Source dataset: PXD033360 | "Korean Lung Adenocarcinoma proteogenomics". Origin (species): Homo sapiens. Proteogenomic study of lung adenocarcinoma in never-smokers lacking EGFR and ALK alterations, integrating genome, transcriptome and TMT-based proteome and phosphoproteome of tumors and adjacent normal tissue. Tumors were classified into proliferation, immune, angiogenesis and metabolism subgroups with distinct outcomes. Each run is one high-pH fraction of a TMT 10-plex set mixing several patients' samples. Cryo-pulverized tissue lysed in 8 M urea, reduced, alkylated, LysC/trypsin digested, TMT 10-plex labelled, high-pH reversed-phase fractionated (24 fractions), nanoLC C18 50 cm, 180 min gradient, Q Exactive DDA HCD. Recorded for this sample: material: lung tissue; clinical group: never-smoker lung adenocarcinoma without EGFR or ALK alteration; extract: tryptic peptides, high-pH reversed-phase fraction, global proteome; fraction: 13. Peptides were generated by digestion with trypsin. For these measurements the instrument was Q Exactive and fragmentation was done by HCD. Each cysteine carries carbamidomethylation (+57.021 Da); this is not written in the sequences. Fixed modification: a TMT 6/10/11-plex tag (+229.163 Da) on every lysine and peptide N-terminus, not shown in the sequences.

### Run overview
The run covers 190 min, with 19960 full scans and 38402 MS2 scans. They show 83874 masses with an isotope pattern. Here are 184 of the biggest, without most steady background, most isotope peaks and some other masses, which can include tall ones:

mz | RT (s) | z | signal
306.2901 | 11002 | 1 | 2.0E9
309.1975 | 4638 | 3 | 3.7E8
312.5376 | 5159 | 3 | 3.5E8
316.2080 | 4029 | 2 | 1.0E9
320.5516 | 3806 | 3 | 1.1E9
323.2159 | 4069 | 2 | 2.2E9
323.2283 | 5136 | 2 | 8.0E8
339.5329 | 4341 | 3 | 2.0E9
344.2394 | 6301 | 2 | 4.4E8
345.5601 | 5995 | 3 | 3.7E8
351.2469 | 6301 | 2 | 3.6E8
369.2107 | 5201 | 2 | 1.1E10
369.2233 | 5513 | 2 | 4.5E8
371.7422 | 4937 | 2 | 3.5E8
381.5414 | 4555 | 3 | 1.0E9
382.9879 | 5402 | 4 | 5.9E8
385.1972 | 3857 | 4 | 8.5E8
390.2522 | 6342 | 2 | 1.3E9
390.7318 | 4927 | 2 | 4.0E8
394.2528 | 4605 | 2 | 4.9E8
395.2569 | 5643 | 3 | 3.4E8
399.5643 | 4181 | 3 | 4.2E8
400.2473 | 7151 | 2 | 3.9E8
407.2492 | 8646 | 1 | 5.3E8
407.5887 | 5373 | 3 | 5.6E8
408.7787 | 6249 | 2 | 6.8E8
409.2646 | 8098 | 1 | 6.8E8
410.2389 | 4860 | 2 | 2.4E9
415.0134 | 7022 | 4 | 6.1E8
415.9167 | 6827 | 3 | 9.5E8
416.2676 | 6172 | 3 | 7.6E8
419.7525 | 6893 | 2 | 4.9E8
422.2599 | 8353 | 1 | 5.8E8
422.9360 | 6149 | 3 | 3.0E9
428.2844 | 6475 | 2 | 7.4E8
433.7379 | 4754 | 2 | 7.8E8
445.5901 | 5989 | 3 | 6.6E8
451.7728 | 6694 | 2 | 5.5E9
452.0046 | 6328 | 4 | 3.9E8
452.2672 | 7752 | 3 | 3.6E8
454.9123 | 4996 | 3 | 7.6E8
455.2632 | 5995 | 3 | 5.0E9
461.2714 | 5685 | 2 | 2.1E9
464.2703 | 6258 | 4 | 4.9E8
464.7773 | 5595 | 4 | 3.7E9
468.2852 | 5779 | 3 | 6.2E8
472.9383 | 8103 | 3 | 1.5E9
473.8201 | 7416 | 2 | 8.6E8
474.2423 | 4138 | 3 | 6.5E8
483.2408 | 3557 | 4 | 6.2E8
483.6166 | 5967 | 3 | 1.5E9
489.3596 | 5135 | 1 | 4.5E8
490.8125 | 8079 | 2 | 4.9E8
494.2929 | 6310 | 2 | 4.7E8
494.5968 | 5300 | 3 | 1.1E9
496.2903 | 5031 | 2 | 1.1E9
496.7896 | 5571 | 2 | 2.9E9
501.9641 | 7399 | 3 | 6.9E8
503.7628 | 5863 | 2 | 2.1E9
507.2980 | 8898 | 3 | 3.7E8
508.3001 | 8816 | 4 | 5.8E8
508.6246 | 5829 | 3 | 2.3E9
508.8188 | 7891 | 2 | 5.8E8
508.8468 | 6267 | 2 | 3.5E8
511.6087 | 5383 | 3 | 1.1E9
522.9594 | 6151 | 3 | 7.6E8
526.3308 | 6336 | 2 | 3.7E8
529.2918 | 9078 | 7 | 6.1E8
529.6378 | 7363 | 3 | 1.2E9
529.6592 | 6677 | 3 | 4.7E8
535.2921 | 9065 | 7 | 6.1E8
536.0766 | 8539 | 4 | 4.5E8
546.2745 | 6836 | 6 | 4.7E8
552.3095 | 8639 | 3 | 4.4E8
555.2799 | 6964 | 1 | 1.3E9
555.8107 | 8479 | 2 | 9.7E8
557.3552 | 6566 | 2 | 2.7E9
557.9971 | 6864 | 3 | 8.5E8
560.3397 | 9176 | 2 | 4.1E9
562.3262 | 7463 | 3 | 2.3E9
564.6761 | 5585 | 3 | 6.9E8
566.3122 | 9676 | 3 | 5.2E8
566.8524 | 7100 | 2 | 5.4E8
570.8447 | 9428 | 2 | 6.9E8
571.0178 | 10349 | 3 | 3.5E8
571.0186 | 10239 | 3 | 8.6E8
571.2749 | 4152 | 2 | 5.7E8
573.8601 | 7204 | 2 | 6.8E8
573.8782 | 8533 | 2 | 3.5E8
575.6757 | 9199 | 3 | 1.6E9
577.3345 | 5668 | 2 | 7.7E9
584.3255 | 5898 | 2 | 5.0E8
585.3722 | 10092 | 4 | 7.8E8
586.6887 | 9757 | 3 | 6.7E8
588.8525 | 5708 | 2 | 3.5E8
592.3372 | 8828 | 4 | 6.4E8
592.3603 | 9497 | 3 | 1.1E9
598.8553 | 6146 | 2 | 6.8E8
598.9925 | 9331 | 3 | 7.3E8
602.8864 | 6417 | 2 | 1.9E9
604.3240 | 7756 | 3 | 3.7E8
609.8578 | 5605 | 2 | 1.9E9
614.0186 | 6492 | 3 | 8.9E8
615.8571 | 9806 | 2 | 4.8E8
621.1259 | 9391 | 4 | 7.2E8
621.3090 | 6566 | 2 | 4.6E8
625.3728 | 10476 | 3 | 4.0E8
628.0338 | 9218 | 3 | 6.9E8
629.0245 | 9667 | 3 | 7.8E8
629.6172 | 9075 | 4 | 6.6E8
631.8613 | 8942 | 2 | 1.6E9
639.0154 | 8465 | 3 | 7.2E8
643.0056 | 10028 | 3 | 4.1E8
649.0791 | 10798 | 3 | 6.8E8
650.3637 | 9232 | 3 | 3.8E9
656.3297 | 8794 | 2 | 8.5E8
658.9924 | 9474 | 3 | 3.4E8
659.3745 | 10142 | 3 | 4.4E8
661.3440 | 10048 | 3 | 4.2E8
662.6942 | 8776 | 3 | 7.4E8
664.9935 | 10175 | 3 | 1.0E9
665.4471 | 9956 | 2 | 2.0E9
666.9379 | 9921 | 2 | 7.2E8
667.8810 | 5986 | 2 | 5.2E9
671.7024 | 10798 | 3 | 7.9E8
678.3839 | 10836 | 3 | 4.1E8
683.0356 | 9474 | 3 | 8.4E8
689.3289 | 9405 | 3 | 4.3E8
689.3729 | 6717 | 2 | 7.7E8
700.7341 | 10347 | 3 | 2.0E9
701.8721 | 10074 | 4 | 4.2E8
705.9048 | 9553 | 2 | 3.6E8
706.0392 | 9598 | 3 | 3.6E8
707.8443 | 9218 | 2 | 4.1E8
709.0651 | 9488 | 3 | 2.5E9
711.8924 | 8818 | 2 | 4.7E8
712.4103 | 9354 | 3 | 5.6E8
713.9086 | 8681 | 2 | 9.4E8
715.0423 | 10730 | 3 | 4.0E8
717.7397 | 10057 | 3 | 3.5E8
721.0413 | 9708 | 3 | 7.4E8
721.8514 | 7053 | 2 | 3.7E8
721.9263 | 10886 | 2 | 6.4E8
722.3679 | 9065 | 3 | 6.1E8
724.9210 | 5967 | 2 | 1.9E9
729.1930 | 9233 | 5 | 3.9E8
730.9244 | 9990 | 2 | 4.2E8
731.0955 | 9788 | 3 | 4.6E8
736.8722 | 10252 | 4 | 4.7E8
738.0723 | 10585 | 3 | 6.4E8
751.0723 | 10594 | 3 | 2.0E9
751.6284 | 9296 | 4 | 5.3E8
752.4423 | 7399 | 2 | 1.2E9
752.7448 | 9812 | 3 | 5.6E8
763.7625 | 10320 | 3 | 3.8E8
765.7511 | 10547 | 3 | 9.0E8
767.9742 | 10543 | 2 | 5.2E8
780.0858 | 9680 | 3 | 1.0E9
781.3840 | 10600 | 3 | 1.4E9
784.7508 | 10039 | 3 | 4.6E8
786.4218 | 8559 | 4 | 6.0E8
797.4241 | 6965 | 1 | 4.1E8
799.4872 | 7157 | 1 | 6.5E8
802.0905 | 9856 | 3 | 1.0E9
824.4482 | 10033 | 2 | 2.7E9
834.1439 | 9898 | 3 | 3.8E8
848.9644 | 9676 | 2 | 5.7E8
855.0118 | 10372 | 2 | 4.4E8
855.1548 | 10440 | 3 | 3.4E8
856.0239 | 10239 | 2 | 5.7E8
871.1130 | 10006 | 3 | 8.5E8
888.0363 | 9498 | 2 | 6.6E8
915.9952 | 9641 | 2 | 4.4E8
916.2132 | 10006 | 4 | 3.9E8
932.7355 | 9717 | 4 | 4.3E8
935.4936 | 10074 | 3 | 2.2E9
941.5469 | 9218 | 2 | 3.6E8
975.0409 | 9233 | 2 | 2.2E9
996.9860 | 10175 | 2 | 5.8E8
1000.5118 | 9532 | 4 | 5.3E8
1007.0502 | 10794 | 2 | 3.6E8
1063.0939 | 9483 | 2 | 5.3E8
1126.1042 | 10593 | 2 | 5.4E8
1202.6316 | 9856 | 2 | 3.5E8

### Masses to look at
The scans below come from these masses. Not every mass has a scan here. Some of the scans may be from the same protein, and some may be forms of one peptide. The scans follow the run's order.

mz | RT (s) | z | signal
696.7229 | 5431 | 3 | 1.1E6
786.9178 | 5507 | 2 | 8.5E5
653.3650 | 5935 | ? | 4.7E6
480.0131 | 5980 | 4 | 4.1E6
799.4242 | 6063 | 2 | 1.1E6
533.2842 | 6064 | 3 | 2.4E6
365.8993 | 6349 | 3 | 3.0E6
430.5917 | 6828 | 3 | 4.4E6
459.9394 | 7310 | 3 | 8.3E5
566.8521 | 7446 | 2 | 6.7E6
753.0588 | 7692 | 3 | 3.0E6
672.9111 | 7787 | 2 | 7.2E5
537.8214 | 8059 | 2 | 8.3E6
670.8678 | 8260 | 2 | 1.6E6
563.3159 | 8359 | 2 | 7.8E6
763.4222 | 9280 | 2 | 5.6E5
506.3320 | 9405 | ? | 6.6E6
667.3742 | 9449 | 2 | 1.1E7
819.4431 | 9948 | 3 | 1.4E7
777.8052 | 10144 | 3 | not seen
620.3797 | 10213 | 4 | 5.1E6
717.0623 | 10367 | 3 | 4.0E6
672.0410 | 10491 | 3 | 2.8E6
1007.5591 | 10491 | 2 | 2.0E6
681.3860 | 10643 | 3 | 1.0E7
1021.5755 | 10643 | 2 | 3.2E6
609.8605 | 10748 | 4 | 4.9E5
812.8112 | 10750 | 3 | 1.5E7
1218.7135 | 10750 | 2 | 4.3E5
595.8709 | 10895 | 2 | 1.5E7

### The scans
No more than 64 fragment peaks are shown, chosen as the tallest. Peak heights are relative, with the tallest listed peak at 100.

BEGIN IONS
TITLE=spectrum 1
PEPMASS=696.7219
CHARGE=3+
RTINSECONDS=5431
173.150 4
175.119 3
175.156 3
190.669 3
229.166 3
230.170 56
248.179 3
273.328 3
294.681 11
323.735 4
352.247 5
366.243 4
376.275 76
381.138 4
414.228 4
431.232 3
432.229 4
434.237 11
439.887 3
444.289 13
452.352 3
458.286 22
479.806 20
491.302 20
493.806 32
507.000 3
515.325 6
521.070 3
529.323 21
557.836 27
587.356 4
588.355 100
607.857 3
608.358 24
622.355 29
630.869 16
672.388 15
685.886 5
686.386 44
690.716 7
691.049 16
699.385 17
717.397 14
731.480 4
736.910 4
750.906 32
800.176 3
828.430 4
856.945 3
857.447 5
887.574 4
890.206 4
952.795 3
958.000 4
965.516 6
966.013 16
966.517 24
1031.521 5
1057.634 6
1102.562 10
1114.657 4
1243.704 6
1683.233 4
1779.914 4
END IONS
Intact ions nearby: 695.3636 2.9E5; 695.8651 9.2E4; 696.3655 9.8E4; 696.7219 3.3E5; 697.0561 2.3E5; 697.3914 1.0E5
Proposed sequence: SKGPSAAGEQEPDK
Certainty: 99%
From: Methionine aminopeptidase 2 (METAP2, P50579)
Fragment ions: 376.275 is y1, 491.302 is y2, 588.355 is y3, 294.681 is y3^2, 717.397 is y4, 1031.521 is y7, 1102.562 is y8, 731.480 is b3, 366.243 is b3^2, 458.286 is b5^2, 493.806 is b6^2, 1057.634 is b7, 529.323 is b7^2, 1114.657 is b8, 557.836 is b8^2, 1243.704 is b9, 622.355 is b9^2, 686.386 is b10^2, 750.906 is b11^2, 856.945 is b13^2, 699.385 is y4-H2O, 828.430 is y5-NH3, 414.228 is y5-H2O^2, 690.716 is precursor-H2O^3, 691.049 is precursor-NH3^3, 230.170 is tag ion, 857.447 is b13^2 M+1

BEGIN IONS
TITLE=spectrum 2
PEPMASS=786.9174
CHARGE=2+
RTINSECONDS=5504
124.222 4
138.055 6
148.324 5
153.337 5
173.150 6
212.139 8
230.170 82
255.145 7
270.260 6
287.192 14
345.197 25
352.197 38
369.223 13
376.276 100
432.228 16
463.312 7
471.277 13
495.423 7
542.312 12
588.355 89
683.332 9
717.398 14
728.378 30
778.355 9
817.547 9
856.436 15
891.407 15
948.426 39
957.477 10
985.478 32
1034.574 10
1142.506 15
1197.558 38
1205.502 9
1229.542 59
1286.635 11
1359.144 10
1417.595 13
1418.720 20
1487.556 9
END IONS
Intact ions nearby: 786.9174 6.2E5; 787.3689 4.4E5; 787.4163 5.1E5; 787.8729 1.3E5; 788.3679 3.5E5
Proposed sequence: GPSAGEQEPDK
Certainty: 99%
From: a variant or close relative of Methionine aminopeptidase 2 (METAP2, P50579)
Fragment ions: 376.276 is y1, 588.355 is y3, 717.398 is y4, 1286.635 is y10, 287.192 is b1, 471.277 is b3, 542.312 is b4, 728.378 is b6, 856.436 is b7, 985.478 is b8, 1197.558 is b10, 957.477 is y6-NH3, 230.170 is tag ion

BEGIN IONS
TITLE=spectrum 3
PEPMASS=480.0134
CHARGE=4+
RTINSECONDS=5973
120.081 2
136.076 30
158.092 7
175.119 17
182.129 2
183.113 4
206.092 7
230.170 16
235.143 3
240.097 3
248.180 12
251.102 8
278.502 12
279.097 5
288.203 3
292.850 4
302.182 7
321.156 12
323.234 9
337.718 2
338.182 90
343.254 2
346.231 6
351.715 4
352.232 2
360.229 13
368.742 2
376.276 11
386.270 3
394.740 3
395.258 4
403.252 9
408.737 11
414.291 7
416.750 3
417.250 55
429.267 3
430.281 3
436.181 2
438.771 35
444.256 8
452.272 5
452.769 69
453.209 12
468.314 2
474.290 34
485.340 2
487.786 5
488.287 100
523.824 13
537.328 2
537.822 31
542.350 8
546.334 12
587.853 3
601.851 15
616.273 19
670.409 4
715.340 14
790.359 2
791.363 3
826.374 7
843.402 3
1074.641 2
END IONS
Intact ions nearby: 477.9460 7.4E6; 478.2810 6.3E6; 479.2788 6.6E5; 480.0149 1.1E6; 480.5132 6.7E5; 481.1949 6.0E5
Proposed sequence: RVPHNAAVQVYDYR
Certainty: 99%
From: Major vault protein (MVP, Q14764)
Fragment ions: 175.119 is y1, 338.182 is y2, 453.209 is y3, 616.273 is y4, 715.340 is y5, 843.402 is y6, 386.270 is b1, 485.340 is b2, 360.229 is b4^2, 417.250 is b5^2, 278.502 is b5^3, 452.769 is b6^2, 302.182 is b6^3, 488.287 is b7^2, 1074.641 is b8, 537.822 is b8^2, 601.851 is b9^2, 158.092 is y1-NH3, 321.156 is y2-NH3, 436.181 is y3-NH3, 826.374 is y6-NH3, 468.314 is b2-NH3, 351.715 is b4-NH3^2, 408.737 is b5-NH3^2, 444.256 is b6-NH3^2, 251.102 is YD-CO internal, 279.097 is YD internal, 136.076 is Y immonium, 230.170 is tag ion

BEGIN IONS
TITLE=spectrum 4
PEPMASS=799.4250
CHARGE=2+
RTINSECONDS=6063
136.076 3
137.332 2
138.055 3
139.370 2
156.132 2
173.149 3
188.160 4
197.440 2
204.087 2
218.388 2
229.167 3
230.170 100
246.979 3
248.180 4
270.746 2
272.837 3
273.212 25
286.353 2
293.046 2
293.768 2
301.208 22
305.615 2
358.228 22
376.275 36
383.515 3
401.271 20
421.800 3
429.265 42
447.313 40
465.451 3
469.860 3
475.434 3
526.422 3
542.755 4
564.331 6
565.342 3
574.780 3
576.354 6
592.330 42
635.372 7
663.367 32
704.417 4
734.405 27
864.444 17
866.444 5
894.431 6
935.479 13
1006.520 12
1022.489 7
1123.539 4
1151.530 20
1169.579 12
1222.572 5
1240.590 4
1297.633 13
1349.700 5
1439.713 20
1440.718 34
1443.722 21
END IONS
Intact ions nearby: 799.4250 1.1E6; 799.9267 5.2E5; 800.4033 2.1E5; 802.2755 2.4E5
Proposed sequence: AGAYAACQEAK
Certainty: 99%
From: E3 ubiquitin-protein ligase UBR1 (UBR1, Q8IWV7)
Fragment ions: 376.275 is y1, 447.313 is y2, 576.354 is y3, 704.417 is y4, 864.444 is y5, 935.479 is y6, 1006.520 is y7, 1169.579 is y8, 1297.633 is y10, 301.208 is b1, 358.228 is b2, 429.265 is b3, 592.330 is b4, 663.367 is b5, 734.405 is b6, 894.431 is b7, 1022.489 is b8, 1151.530 is b9, 1222.572 is b10, 273.212 is a1, 401.271 is a3, 564.331 is a4, 635.372 is a5, 866.444 is a7, 1123.539 is a9, 136.076 is Y immonium, 230.170 is tag ion

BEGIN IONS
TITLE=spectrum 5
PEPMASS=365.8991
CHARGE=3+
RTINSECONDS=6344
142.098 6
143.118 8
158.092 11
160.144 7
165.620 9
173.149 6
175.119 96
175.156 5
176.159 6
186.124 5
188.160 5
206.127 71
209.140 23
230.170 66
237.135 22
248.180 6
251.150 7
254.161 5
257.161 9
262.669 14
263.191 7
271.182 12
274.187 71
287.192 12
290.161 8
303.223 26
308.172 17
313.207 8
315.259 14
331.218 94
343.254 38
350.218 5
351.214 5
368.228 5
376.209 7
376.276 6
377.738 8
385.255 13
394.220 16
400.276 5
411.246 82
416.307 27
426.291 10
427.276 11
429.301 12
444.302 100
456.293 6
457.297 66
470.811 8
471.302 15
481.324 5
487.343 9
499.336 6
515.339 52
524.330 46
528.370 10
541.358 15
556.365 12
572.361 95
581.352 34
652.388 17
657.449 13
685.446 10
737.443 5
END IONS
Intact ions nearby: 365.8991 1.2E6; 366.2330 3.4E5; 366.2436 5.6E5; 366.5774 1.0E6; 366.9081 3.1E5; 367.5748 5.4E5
Proposed sequence: TLAGLHVR
Certainty: 99%
From: E3 ubiquitin-protein ligase UBR1 (UBR1, Q8IWV7)
Fragment ions: 175.119 is y1, 274.187 is y2, 411.246 is y3, 206.127 is y3^2, 524.330 is y4, 262.669 is y4^2, 581.352 is y5, 652.388 is y6, 331.218 is b1, 444.302 is b2, 515.339 is b3, 572.361 is b4, 685.446 is b5, 158.092 is y1-NH3, 257.161 is y2-NH3, 394.220 is y3-NH3, 426.291 is b2-H2O, 303.223 is a1, 416.307 is a2, 487.343 is a3, 657.449 is a5, 209.140 is HV-CO internal, 237.135 is HV internal, 251.150 is LH internal, 308.172 is GLH internal, 350.218 is LHV internal, 230.170 is tag ion

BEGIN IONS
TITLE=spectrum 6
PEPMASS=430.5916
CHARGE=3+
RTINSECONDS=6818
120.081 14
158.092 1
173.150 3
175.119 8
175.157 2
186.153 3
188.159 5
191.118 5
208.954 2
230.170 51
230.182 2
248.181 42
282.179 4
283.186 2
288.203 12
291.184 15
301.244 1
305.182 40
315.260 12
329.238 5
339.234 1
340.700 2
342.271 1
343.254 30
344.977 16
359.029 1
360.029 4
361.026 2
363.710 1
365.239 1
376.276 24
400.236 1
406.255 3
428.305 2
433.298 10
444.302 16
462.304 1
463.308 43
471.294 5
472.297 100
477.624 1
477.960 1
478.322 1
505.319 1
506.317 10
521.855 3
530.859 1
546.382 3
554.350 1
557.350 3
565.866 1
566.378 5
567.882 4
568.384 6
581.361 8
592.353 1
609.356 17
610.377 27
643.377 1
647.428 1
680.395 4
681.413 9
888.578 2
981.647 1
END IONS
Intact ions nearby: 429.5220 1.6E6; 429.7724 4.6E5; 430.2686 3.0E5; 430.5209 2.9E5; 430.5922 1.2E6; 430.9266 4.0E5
Proposed sequence: LEHAFSK
Certainty: 99%
From: Utrophin (UTRN, P46939)
Fragment ions: 376.276 is y1, 463.308 is y2, 610.377 is y3, 681.413 is y4, 343.254 is b1, 472.297 is b2, 609.356 is b3, 305.182 is b3^2, 680.395 is b4, 340.700 is b4^2, 315.260 is a1, 444.302 is a2, 581.361 is a3, 120.081 is F immonium, 230.170 is tag ion

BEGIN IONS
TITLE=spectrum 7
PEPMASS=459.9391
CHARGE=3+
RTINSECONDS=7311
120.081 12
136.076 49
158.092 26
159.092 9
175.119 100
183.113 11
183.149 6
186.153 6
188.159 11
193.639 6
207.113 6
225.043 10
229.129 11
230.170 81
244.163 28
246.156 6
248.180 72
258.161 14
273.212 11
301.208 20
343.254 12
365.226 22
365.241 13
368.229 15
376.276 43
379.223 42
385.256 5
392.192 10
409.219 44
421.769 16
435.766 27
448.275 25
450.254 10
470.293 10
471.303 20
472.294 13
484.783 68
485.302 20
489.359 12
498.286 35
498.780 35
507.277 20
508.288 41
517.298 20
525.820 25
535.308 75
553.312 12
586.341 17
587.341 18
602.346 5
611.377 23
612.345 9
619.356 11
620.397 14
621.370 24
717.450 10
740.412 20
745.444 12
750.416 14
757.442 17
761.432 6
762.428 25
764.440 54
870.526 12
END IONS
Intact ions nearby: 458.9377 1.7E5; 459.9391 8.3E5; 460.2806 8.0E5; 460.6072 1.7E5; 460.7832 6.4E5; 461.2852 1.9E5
Proposed sequence: RELELVYAR
Certainty: 99%
From: Major vault protein (MVP, Q14764)
Fragment ions: 175.119 is y1, 246.156 is y2, 409.219 is y3, 508.288 is y4, 621.370 is y5, 750.416 is y6, 193.639 is b1^2, 258.161 is b2^2, 757.442 is b4, 379.223 is b4^2, 870.526 is b5, 435.766 is b5^2, 485.302 is b6^2, 602.346 is b8^2, 158.092 is y1-NH3, 229.129 is y2-NH3, 392.192 is y3-NH3, 498.286 is b2-NH3, 611.377 is b3-NH3, 740.412 is b4-NH3, 136.076 is Y immonium, 230.170 is tag ion

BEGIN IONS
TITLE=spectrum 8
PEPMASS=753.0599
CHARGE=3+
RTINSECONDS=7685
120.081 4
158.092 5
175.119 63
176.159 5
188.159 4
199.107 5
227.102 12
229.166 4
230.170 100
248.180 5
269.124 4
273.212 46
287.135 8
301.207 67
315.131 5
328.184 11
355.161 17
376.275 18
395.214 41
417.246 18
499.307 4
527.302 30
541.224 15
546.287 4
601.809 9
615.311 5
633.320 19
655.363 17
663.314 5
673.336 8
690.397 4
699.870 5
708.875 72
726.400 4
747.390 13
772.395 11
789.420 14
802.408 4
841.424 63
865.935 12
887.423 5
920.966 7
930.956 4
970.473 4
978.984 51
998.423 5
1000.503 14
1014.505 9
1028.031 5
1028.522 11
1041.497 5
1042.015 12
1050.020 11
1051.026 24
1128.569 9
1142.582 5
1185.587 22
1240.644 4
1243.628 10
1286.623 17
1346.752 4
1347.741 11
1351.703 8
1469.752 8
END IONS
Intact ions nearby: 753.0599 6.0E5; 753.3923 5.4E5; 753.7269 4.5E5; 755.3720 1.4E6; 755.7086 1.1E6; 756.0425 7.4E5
Proposed sequence: APEQADLTGGALDRSELER
Certainty: 99%
From: Inactive rhomboid protein 1 (RHBDF1, Q96CC6)
Fragment ions: 175.119 is y1, 417.246 is y3, 546.287 is y4, 633.320 is y5, 789.420 is y6, 395.214 is y6^2, 601.809 is y11^2, 708.875 is y13^2, 865.935 is y16^2, 978.984 is y18^2, 301.207 is b1, 527.302 is b3, 655.363 is b4, 726.400 is b5, 841.424 is b6, 1240.644 is b11, 920.966 is b16^2, 158.092 is y1-NH3, 287.135 is y2-NH3, 615.311 is y5-H2O, 772.395 is y6-NH3, 887.423 is y7-NH3, 1000.503 is y8-NH3, 1128.569 is y10-NH3, 1185.587 is y11-NH3, 1286.623 is y12-NH3, 699.870 is y13-H2O^2, 970.473 is y18-NH3^2, 273.212 is a1, 499.307 is a3, 747.390 is precursor-NH3^3, 199.107 is PE-CO internal, 227.102 is PE internal, 315.131 is QAD internal, 355.161 is PEQ internal, 541.224 is PEQAD internal, 230.170 is tag ion

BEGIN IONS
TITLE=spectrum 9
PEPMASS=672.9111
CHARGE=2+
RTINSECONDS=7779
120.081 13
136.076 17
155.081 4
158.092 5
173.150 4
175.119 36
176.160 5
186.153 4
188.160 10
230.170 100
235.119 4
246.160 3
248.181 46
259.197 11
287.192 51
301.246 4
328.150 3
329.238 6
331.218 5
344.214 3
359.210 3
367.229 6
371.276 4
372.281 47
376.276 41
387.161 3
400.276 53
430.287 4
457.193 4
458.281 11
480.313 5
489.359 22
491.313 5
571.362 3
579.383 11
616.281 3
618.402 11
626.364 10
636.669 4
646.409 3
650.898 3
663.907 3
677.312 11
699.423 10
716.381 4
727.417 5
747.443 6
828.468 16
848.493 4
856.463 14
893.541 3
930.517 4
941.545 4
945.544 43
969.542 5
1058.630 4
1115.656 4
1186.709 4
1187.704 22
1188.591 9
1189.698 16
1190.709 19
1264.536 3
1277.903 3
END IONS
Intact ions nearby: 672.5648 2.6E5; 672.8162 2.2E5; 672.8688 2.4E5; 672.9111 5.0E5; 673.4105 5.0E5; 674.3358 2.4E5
Proposed sequence: GLPTEEIK
Certainty: 99%
From: Utrophin (UTRN, P46939)
Fragment ions: 376.276 is y1, 489.359 is y2, 618.402 is y3, 747.443 is y4, 848.493 is y5, 945.544 is y6, 1058.630 is y7, 287.192 is b1, 400.276 is b2, 727.417 is b5, 856.463 is b6, 969.542 is b7, 259.197 is a1, 372.281 is a2, 699.423 is a5, 828.468 is a6, 941.545 is a7, 663.907 is precursor-H2O^2, 328.150 is PTE internal, 457.193 is PTEE internal, 230.170 is tag ion

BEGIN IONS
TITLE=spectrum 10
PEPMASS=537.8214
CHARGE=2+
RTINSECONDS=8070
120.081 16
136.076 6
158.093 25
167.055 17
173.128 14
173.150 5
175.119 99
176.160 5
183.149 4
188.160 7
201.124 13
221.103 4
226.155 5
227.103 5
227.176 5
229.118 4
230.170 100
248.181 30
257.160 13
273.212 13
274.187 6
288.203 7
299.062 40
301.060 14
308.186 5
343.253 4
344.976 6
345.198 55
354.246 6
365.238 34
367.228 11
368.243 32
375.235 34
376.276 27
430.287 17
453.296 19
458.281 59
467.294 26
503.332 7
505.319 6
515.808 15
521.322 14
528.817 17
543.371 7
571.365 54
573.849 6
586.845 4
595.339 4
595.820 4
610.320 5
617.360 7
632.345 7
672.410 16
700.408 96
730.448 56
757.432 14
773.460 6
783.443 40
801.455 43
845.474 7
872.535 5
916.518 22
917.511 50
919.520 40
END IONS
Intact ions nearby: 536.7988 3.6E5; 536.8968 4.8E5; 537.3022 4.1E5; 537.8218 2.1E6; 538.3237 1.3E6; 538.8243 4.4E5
Proposed sequence: DLLETVR
Certainty: 99%
From: Utrophin (UTRN, P46939)
Fragment ions: 175.119 is y1, 274.187 is y2, 375.235 is y3, 617.360 is y5, 730.448 is y6, 345.198 is b1, 458.281 is b2, 571.365 is b3, 700.408 is b4, 801.455 is b5, 158.093 is y1-NH3, 257.160 is y2-NH3, 783.443 is b5-H2O, 430.287 is a2, 543.371 is a3, 672.410 is a4, 773.460 is a5, 528.817 is precursor-H2O^2, 173.128 is TV-CO internal, 201.124 is TV internal, 227.176 is LL internal, 230.170 is tag ion

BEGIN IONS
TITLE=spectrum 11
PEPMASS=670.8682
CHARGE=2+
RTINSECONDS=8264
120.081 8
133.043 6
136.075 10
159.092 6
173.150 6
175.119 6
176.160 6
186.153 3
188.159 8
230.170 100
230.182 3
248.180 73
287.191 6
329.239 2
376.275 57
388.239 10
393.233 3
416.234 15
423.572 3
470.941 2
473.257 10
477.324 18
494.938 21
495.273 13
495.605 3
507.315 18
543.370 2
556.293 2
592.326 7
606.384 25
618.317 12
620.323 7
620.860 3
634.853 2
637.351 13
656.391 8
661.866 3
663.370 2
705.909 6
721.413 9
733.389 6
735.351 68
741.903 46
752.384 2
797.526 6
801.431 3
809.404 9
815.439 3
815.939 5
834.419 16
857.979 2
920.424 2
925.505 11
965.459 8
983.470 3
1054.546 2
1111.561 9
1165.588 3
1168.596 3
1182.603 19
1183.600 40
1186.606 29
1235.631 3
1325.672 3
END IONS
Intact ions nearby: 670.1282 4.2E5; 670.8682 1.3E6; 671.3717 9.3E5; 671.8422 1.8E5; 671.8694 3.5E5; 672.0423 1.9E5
Proposed sequence: GEGFDVMK
Certainty: 99%
From: Developmentally-regulated GTP-binding protein 2 (DRG2, P55039)
Fragment ions: 376.275 is y1, 507.315 is y2, 606.384 is y3, 721.413 is y4, 925.505 is y6, 1054.546 is y7, 287.191 is b1, 416.234 is b2, 473.257 is b3, 620.323 is b4, 735.351 is b5, 834.419 is b6, 965.459 is b7, 388.239 is a2, 592.326 is a4, 661.866 is precursor-H2O^2, 120.081 is F immonium, 230.170 is tag ion

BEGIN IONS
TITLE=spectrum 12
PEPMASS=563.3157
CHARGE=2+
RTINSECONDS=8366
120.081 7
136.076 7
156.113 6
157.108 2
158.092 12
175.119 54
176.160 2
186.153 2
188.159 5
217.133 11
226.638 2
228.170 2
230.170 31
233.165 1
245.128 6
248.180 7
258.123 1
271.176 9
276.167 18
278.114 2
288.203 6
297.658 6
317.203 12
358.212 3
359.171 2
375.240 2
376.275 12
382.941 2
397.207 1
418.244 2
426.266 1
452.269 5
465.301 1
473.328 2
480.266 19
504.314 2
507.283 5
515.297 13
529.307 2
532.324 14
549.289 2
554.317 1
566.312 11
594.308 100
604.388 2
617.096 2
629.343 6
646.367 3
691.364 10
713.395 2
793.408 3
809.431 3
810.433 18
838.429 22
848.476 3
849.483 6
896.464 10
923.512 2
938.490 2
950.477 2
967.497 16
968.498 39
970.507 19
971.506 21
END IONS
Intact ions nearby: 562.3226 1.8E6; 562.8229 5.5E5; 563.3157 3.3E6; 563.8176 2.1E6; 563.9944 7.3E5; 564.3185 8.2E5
Proposed sequence: SYNPFLR
Certainty: 99%
From: Probable thioesterase PNKD (PNKD, Q8N490)
Fragment ions: 175.119 is y1, 288.203 is y2, 532.324 is y4, 646.367 is y5, 809.431 is y6, 317.203 is b1, 480.266 is b2, 594.308 is b3, 691.364 is b4, 838.429 is b5, 157.108 is y1-H2O, 158.092 is y1-NH3, 271.176 is y2-NH3, 418.244 is y3-NH3, 515.297 is y4-NH3, 629.343 is y5-NH3, 452.269 is a2, 566.312 is a3, 810.433 is a5, 217.133 is PF-CO internal, 245.128 is PF internal, 278.114 is YN internal, 358.212 is PFL internal, 359.171 is NPF internal, 120.081 is F immonium, 136.076 is Y immonium, 230.170 is tag ion

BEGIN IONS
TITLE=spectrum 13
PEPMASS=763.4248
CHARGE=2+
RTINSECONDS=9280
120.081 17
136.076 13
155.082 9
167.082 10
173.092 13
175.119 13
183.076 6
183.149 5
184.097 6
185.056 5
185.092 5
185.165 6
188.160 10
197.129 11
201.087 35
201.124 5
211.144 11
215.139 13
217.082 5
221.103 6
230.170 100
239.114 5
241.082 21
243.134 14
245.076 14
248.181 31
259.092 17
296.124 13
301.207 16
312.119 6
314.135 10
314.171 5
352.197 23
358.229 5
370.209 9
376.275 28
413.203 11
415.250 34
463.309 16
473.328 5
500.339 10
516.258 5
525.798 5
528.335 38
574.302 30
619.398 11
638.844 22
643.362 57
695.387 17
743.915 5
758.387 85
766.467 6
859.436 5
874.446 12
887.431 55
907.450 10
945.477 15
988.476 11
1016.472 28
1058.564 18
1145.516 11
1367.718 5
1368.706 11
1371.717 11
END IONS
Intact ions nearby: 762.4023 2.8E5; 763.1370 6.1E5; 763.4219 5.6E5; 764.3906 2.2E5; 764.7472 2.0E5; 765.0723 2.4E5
Proposed sequence: GTADWFGVSK
Certainty: 90%
From: Inactive rhomboid protein 1 (RHBDF1, Q96CC6)
Fragment ions: 376.275 is y1, 463.309 is y2, 619.398 is y4, 766.467 is y5, 574.302 is b4, 907.450 is b6, 120.081 is F immonium, 230.170 is tag ion

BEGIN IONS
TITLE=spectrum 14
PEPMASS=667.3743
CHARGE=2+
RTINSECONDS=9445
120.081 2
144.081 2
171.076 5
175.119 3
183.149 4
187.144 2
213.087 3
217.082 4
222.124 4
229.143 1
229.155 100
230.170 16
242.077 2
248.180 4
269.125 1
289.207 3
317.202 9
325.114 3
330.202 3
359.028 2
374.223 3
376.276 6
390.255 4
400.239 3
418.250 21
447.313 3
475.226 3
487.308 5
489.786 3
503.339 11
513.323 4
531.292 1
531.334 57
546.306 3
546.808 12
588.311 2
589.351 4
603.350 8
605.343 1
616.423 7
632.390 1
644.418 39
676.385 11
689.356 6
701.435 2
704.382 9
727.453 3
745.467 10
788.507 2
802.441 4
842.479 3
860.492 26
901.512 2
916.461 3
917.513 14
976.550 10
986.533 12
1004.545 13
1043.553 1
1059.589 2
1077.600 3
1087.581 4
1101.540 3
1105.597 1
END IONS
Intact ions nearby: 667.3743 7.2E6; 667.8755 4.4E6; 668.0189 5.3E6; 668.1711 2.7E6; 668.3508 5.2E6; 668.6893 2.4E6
Proposed sequence: STLITDGSTPI
Certainty: 99%
From: Major vault protein (MVP, Q14764)
Fragment ions: 229.155 is y2, 330.202 is y3, 317.202 is b1, 418.250 is b2, 531.334 is b3, 644.418 is b4, 745.467 is b5, 860.492 is b6, 917.513 is b7, 1004.545 is b8, 1105.597 is b9, 400.239 is b2-H2O, 513.323 is b3-H2O, 727.453 is b5-H2O, 842.479 is b6-H2O, 986.533 is b8-H2O, 1087.581 is b9-H2O, 289.207 is a1, 390.255 is a2, 503.339 is a3, 616.423 is a4, 976.550 is a8, 1077.600 is a9, 217.082 is TD internal, 230.170 is tag ion

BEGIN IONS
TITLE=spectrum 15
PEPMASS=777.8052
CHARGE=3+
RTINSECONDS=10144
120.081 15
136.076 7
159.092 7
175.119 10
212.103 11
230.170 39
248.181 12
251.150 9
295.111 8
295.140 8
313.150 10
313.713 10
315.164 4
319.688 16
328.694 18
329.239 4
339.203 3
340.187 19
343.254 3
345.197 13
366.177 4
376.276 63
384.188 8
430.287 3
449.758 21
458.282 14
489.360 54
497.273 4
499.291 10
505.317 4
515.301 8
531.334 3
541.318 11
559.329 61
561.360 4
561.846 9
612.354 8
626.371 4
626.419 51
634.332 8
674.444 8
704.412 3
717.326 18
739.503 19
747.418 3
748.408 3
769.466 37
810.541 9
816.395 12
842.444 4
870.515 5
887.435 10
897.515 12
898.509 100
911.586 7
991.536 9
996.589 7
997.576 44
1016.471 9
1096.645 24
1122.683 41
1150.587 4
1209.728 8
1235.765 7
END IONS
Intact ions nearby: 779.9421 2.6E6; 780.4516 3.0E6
Proposed sequence: DITPLQ[Deamidated]VVLPNTALHLK
Certainty: 99%
From: Major vault protein (MVP, Q14764)
Fragment ions: 376.276 is y1, 489.360 is y2, 626.419 is y3, 313.713 is y3^2, 739.503 is y4, 810.541 is y5, 911.586 is y6, 1122.683 is y8, 561.846 is y8^2, 1235.765 is y9, 345.197 is b1, 458.282 is b2, 559.329 is b3, 769.466 is b5, 898.509 is b6, 997.576 is b7, 1096.645 is b8, 1209.728 is b9, 541.318 is b3-H2O, 430.287 is a2, 531.334 is a3, 870.515 is a6, 212.103 is PN internal, 251.150 is LH internal, 295.140 is PNT-H2O internal, 313.150 is PNT internal, 340.187 is PLQ[Deamidated] internal, 384.188 is PNTA internal, 497.273 is PNTAL internal, 634.332 is PNTALH internal, 230.170 is tag ion

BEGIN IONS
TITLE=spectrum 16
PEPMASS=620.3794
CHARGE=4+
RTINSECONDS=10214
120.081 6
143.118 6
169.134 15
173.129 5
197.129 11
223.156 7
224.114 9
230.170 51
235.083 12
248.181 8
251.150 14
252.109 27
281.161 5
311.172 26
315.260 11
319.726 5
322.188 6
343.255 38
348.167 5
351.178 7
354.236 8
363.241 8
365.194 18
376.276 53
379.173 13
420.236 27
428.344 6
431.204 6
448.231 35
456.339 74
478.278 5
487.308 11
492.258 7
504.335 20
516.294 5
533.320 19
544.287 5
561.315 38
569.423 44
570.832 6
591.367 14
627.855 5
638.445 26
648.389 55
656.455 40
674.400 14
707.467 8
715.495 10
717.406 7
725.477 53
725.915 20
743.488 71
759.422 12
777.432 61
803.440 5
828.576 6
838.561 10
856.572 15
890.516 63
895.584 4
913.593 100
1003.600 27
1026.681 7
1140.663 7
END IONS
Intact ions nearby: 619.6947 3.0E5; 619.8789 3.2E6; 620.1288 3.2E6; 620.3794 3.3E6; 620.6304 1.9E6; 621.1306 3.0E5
Proposed sequence: LLLSSLGIPVNHLIEGSQK as its M+2 isotope
Certainty: 99%
From: Secretoglobin family 3A member 1 (SCGB3A1, Q96QR1)
Fragment ions: 376.276 is y1, 504.335 is y2, 591.367 is y3, 648.389 is y4, 777.432 is y5, 890.516 is y6, 1003.600 is y7, 1140.663 is y8, 570.832 is y8^2, 627.855 is y9^2, 725.915 is y11^2, 343.255 is b1, 456.339 is b2, 569.423 is b3, 656.455 is b4, 743.488 is b5, 856.572 is b6, 913.593 is b7, 1026.681 is b8, 487.308 is y2-NH3, 759.422 is y5-H2O, 717.406 is y11-NH3^2, 638.445 is b4-H2O, 725.477 is b5-H2O, 838.561 is b6-H2O, 895.584 is b7-H2O, 315.260 is a1, 428.344 is a2, 715.495 is a5, 828.576 is a6, 169.134 is PV-CO internal, 197.129 is PV internal, 223.156 is HL-CO internal, 224.114 is NH-CO internal, 251.150 is HL internal, 252.109 is NH internal, 311.172 is PVN internal, 351.178 is VNH internal, 365.194 is NHL internal, 448.231 is PVNH internal, 478.278 is NHLI internal, 561.315 is PVNHL internal, 674.400 is PVNHLI internal, 230.170 is tag ion

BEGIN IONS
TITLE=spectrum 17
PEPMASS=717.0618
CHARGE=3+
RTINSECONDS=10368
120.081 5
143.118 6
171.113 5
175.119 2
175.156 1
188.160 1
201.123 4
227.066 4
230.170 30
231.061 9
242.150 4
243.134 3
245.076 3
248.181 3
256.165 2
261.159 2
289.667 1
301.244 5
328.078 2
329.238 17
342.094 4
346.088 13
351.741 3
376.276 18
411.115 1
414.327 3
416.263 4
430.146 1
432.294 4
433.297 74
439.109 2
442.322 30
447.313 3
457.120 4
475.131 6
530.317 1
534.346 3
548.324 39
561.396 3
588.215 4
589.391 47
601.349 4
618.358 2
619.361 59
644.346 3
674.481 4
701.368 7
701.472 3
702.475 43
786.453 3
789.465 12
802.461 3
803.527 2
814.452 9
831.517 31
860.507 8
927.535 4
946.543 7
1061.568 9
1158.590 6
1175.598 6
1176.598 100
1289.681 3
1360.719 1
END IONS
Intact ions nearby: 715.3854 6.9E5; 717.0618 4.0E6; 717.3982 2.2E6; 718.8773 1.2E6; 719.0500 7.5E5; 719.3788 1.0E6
Proposed sequence: VIFLEDDDIAAVADGK
Certainty: 99%
From: Glutamine--fructose-6-phosphate aminotransferase [isomerizing] 2 (GFPT2, O94808)
Fragment ions: 376.276 is y1, 433.297 is y2, 548.324 is y3, 619.361 is y4, 789.465 is y6, 860.507 is y7, 329.238 is b1, 442.322 is b2, 589.391 is b3, 702.475 is b4, 831.517 is b5, 946.543 is b6, 1061.568 is b7, 1176.598 is b8, 1289.681 is b9, 1360.719 is b10, 530.317 is y3-H2O, 601.349 is y4-H2O, 1158.590 is b8-H2O, 301.244 is a1, 414.327 is a2, 561.396 is a3, 674.481 is a4, 803.527 is a5, 143.118 is AV-CO internal, 171.113 is AV internal, 227.066 is ED-H2O internal, 231.061 is DD internal, 242.150 is AAV internal, 243.134 is LE internal, 245.076 is ED internal, 256.165 is IAA internal, 261.159 is IF internal, 346.088 is DDD internal, 475.131 is EDDD internal, 120.081 is F immonium, 230.170 is tag ion

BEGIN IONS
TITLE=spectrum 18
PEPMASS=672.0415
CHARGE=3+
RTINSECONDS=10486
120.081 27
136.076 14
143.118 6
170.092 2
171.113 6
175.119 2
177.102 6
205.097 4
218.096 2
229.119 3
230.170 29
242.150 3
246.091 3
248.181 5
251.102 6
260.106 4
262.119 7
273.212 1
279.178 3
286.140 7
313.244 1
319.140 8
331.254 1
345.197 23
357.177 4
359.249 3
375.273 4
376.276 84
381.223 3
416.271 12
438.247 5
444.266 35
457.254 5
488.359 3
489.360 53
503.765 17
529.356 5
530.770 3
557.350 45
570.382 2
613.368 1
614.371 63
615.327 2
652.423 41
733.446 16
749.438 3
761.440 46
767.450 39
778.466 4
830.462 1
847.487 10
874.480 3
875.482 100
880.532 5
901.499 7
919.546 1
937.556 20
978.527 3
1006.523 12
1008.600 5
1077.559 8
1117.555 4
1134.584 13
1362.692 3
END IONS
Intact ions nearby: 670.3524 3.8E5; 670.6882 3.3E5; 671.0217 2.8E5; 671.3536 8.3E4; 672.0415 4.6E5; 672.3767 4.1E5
Proposed sequence: DVIGFNMAGLDYLK
Certainty: 99%
From: WD repeat-containing protein 3 (WDR3, Q9UNX4)
Fragment ions: 376.276 is y1, 489.360 is y2, 652.423 is y3, 767.450 is y4, 880.532 is y5, 937.556 is y6, 1008.600 is y7, 345.197 is b1, 444.266 is b2, 557.350 is b3, 614.371 is b4, 761.440 is b5, 875.482 is b6, 1006.523 is b7, 1077.559 is b8, 1134.584 is b9, 1362.692 is b11, 359.249 is y1-NH3, 749.438 is y4-H2O, 919.546 is y6-H2O, 1117.555 is b9-NH3, 416.271 is a2, 529.356 is a3, 733.446 is a5, 847.487 is a6, 978.527 is a7, 143.118 is IG-CO internal, 171.113 is IG internal, 177.102 is GF-CO internal, 205.097 is GF internal, 218.096 is NM-CO internal, 229.119 is LD internal, 242.150 is AGL internal, 246.091 is NM internal, 260.106 is MAG internal, 262.119 is FN internal, 286.140 is GLD internal, 319.140 is GFN internal, 357.177 is AGLD internal, 120.081 is F immonium, 136.076 is Y immonium, 230.170 is tag ion

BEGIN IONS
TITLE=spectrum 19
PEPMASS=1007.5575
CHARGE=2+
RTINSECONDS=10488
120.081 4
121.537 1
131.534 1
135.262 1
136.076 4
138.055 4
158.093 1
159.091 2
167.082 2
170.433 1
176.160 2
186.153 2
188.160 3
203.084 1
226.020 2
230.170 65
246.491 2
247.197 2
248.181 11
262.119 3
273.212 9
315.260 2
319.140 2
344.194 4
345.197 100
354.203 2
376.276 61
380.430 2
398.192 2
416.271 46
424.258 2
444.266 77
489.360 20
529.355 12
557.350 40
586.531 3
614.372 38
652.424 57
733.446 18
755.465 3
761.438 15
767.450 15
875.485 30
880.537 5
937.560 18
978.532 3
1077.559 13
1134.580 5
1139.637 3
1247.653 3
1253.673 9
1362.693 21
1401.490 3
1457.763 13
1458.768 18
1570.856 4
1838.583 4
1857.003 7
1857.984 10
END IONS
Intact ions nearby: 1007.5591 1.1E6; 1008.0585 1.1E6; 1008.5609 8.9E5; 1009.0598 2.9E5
Same neutral mass as scan 18, at another charge and at about the same time. Recurring here: that scan's b9, b11, y1, y2, y3, y4, y5 and y6.
Proposed sequence: DVIGFNMAGLDYLK
Certainty: 99%
From: WD repeat-containing protein 3 (WDR3, Q9UNX4)
Fragment ions: 376.276 is y1, 489.360 is y2, 652.424 is y3, 767.450 is y4, 880.537 is y5, 937.560 is y6, 1139.637 is y8, 1253.673 is y9, 1457.763 is y11, 1570.856 is y12, 345.197 is b1, 444.266 is b2, 557.350 is b3, 614.372 is b4, 761.438 is b5, 875.485 is b6, 1077.559 is b8, 1134.580 is b9, 1362.693 is b11, 416.271 is a2, 529.355 is a3, 733.446 is a5, 203.084 is MA internal, 262.119 is FN internal, 319.140 is GFN internal, 120.081 is F immonium, 136.076 is Y immonium, 230.170 is tag ion, 1458.768 is y11 M+1

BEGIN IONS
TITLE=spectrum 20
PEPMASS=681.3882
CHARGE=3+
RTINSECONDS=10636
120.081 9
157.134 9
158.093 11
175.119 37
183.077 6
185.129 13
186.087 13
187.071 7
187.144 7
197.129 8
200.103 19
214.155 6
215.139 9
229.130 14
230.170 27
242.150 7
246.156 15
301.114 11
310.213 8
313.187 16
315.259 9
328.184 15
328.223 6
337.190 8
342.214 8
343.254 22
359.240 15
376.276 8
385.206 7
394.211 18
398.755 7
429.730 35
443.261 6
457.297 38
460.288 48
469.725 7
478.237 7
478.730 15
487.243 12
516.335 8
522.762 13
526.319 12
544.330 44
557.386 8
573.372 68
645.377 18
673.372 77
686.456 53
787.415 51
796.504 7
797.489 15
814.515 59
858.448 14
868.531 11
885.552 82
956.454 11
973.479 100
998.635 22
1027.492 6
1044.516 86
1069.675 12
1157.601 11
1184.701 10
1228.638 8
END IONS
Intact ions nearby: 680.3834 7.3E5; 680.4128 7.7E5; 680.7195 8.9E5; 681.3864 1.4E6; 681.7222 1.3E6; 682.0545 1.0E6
Proposed sequence: INSENADALAQLLTLAR
Certainty: 99%
From: E3 ubiquitin-protein ligase UBR1 (UBR1, Q8IWV7)
Fragment ions: 175.119 is y1, 246.156 is y2, 359.240 is y3, 460.288 is y4, 573.372 is y5, 686.456 is y6, 814.515 is y7, 885.552 is y8, 998.635 is y9, 1069.675 is y10, 1184.701 is y11, 343.254 is b1, 457.297 is b2, 544.330 is b3, 673.372 is b4, 787.415 is b5, 858.448 is b6, 973.479 is b7, 1044.516 is b8, 1157.601 is b9, 1228.638 is b10, 158.093 is y1-NH3, 229.130 is y2-NH3, 342.214 is y3-NH3, 443.261 is y4-NH3, 796.504 is y7-H2O, 797.489 is y7-NH3, 398.755 is y7-H2O^2, 868.531 is y8-NH3, 526.319 is b3-H2O, 956.454 is b7-NH3, 1027.492 is b8-NH3, 315.259 is a1, 516.335 is a3, 645.377 is a4, 157.134 is AL-CO internal, 185.129 is AL internal, 186.087 is NA internal, 187.071 is AD internal, 187.144 is LT-CO internal, 197.129 is LT-H2O internal, 200.103 is AQ internal, 214.155 is QL-CO internal, 215.139 is LT internal, 242.150 is QL internal, 301.114 is NAD internal, 310.213 is LLT-H2O internal, 313.187 is LAQ internal, 328.223 is LLT internal, 230.170 is tag ion

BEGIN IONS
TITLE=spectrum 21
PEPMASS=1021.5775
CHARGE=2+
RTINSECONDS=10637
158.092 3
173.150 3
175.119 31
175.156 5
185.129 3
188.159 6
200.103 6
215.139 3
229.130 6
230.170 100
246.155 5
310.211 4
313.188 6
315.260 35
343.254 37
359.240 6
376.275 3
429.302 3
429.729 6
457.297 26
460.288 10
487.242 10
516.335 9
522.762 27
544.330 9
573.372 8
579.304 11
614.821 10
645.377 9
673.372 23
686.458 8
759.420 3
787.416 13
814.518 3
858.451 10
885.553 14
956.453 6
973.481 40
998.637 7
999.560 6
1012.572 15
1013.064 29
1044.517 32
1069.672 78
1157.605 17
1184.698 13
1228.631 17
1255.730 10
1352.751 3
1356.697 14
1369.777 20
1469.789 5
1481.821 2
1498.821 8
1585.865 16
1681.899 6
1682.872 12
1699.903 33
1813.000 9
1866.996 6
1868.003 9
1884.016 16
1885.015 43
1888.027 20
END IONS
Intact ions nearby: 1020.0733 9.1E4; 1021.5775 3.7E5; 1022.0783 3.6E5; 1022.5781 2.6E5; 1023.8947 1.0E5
Same neutral mass as scan 20, at another charge and at about the same time. Recurring here: scan 20's y4, y5, y6, y7, y8, y9, y10 and y11.
Proposed sequence: INSENADALAQLLTLAR
Certainty: 99%
From: E3 ubiquitin-protein ligase UBR1 (UBR1, Q8IWV7)
Fragment ions: 175.119 is y1, 246.155 is y2, 359.240 is y3, 460.288 is y4, 573.372 is y5, 686.458 is y6, 814.518 is y7, 885.553 is y8, 998.637 is y9, 1069.672 is y10, 1184.698 is y11, 1255.730 is y12, 1369.777 is y13, 1498.821 is y14, 1585.865 is y15, 1699.903 is y16, 343.254 is b1, 457.297 is b2, 544.330 is b3, 673.372 is b4, 787.416 is b5, 858.451 is b6, 973.481 is b7, 1044.517 is b8, 1157.605 is b9, 1228.631 is b10, 1356.697 is b11, 1469.789 is b12, 158.092 is y1-NH3, 229.130 is y2-NH3, 1352.751 is y13-NH3, 1681.899 is y16-H2O, 1682.872 is y16-NH3, 956.453 is b7-NH3, 315.260 is a1, 429.302 is a2, 516.335 is a3, 645.377 is a4, 759.420 is a5, 1012.572 is precursor-H2O^2, 1013.064 is precursor-NH3^2, 185.129 is AL internal, 200.103 is AQ internal, 215.139 is LT internal, 313.188 is LAQ internal, 230.170 is tag ion

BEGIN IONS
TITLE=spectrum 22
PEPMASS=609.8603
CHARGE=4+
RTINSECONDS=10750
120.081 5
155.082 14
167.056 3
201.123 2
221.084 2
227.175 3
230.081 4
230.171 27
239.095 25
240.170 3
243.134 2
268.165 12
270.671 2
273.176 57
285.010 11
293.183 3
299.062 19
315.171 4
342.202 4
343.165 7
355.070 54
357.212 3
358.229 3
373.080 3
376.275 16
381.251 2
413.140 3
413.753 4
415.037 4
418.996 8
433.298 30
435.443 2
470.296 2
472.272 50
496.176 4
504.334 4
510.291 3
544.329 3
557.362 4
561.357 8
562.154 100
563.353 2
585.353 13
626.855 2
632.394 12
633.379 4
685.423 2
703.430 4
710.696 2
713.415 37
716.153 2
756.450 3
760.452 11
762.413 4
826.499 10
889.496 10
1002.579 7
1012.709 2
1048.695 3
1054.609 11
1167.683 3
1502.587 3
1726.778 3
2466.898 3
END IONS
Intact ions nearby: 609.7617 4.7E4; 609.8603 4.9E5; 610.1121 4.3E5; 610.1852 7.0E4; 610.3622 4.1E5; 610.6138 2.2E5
Proposed sequence: GANIQLLDLPGIIEGAAQGK
Certainty: 99%
From: Developmentally-regulated GTP-binding protein 2 (DRG2, P55039)
Fragment ions: 376.275 is y1, 433.298 is y2, 561.357 is y3, 632.394 is y4, 703.430 is y5, 760.452 is y6, 889.496 is y7, 1002.579 is y8, 358.229 is b2, 472.272 is b3, 585.353 is b4, 713.415 is b5, 826.499 is b6, 1054.609 is b8, 1167.683 is b9, 544.329 is y3-NH3, 626.855 is y11-NH3^2, 557.362 is a4, 685.423 is a5, 268.165 is LPG internal, 342.202 is LLD internal, 381.251 is LPGI internal, 510.291 is PGIIE internal, 230.171 is tag ion

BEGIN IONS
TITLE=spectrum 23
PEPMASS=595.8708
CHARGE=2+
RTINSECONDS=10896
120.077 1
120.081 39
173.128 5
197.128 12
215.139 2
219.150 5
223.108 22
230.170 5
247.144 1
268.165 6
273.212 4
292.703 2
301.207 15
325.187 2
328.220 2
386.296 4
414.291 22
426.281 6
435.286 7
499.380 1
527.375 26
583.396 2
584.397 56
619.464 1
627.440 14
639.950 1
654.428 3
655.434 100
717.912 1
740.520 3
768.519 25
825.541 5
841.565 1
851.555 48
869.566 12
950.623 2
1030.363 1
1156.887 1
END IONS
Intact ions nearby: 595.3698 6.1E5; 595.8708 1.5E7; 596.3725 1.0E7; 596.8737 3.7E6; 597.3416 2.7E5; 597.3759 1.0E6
Proposed sequence: ALLGALTVFG
Certainty: 99%
From: Secretoglobin family 3A member 1 (SCGB3A1, Q96QR1)
Fragment ions: 223.108 is y2, 301.207 is b1, 414.291 is b2, 527.375 is b3, 584.397 is b4, 655.434 is b5, 768.519 is b6, 869.566 is b7, 851.555 is b7-H2O, 950.623 is b8-H2O, 273.212 is a1, 386.296 is a2, 499.380 is a3, 627.440 is a5, 740.520 is a6, 841.565 is a7, 197.128 is LT-H2O internal, 215.139 is LT internal, 219.150 is VF-CO internal, 247.144 is VF internal, 120.081 is F immonium, 230.170 is tag ion

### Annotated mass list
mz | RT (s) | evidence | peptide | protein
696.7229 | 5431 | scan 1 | SKGPSAAGEQEPDK | METAP2
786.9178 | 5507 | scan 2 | GPSAGEQEPDK | a variant or close relative of METAP2
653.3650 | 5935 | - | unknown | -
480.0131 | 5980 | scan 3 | RVPHNAAVQVYDYR | MVP
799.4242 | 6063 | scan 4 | AGAYAACQEAK | UBR1
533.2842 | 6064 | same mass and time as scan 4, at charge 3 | AGAYAACQEAK | UBR1
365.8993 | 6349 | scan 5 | TLAGLHVR | UBR1
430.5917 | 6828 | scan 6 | LEHAFSK | UTRN
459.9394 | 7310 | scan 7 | RELELVYAR | MVP
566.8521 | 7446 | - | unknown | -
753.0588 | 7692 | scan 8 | APEQADLTGGALDRSELER | RHBDF1
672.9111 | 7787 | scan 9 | GLPTEEIK | UTRN
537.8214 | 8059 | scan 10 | DLLETVR | UTRN
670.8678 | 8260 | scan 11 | GEGFDVMK | DRG2
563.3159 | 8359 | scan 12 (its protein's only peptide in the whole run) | SYNPFLR | PNKD (rests on one peptide)
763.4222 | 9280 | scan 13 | GTADWFGVSK | RHBDF1
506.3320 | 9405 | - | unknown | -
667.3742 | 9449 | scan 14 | STLITDGSTPI | MVP
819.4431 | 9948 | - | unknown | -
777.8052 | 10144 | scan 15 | DITPLQ[Deamidated]VVLPNTALHLK | MVP
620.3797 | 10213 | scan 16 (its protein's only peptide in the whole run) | LLLSSLGIPVNHLIEGSQK as its M+2 isotope | SCGB3A1 (rests on one peptide)
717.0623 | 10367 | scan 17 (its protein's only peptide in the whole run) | VIFLEDDDIAAVADGK | GFPT2 (rests on one peptide)
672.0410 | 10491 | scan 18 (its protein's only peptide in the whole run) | DVIGFNMAGLDYLK | WDR3 (rests on one peptide)
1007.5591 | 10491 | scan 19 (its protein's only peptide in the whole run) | DVIGFNMAGLDYLK | WDR3 (rests on one peptide)
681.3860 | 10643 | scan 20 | INSENADALAQLLTLAR | UBR1
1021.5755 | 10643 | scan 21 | INSENADALAQLLTLAR | UBR1
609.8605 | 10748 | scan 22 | GANIQLLDLPGIIEGAAQGK | DRG2
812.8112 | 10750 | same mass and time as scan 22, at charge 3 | GANIQLLDLPGIIEGAAQGK | DRG2
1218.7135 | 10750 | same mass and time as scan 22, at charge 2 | GANIQLLDLPGIIEGAAQGK | DRG2
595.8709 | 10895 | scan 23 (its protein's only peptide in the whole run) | ALLGALTVFG | SCGB3A1 (rests on one peptide)

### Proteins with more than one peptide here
- Scans 1 and 2: 2 peptides of Methionine aminopeptidase 2 (METAP2, P50579) or of its close relatives.
- Scans 3, 7, 14 and 15: 4 peptides of Major vault protein (MVP, Q14764). These scans cover residues 108-124, 461-474, 766-774 and 829-839 of its 893 residues.
- Scans 4, 5, 20 and 21: 3 peptides of E3 ubiquitin-protein ligase UBR1 (UBR1, Q8IWV7). These scans cover residues 273-283, 614-621 and 1218-1234 of its 1749 residues.
- Scans 6, 9 and 10: 3 peptides of Utrophin (UTRN, P46939). These scans cover residues 211-217, 651-657 and 763-770 of its 3433 residues.
- Scans 8 and 13: 2 peptides of Inactive rhomboid protein 1 (RHBDF1, Q96CC6). These scans cover residues 84-93 and 295-313 of its 855 residues.
- Scans 11 and 22: 2 peptides of Developmentally-regulated GTP-binding protein 2 (DRG2, P55039). These scans cover residues 52-59 and 108-127 of its 364 residues.
- Scans 16 and 23: 2 peptides of Secretoglobin family 3A member 1 (SCGB3A1, Q96QR1). These scans cover residues 59-77 and 95-104 of its 104 residues.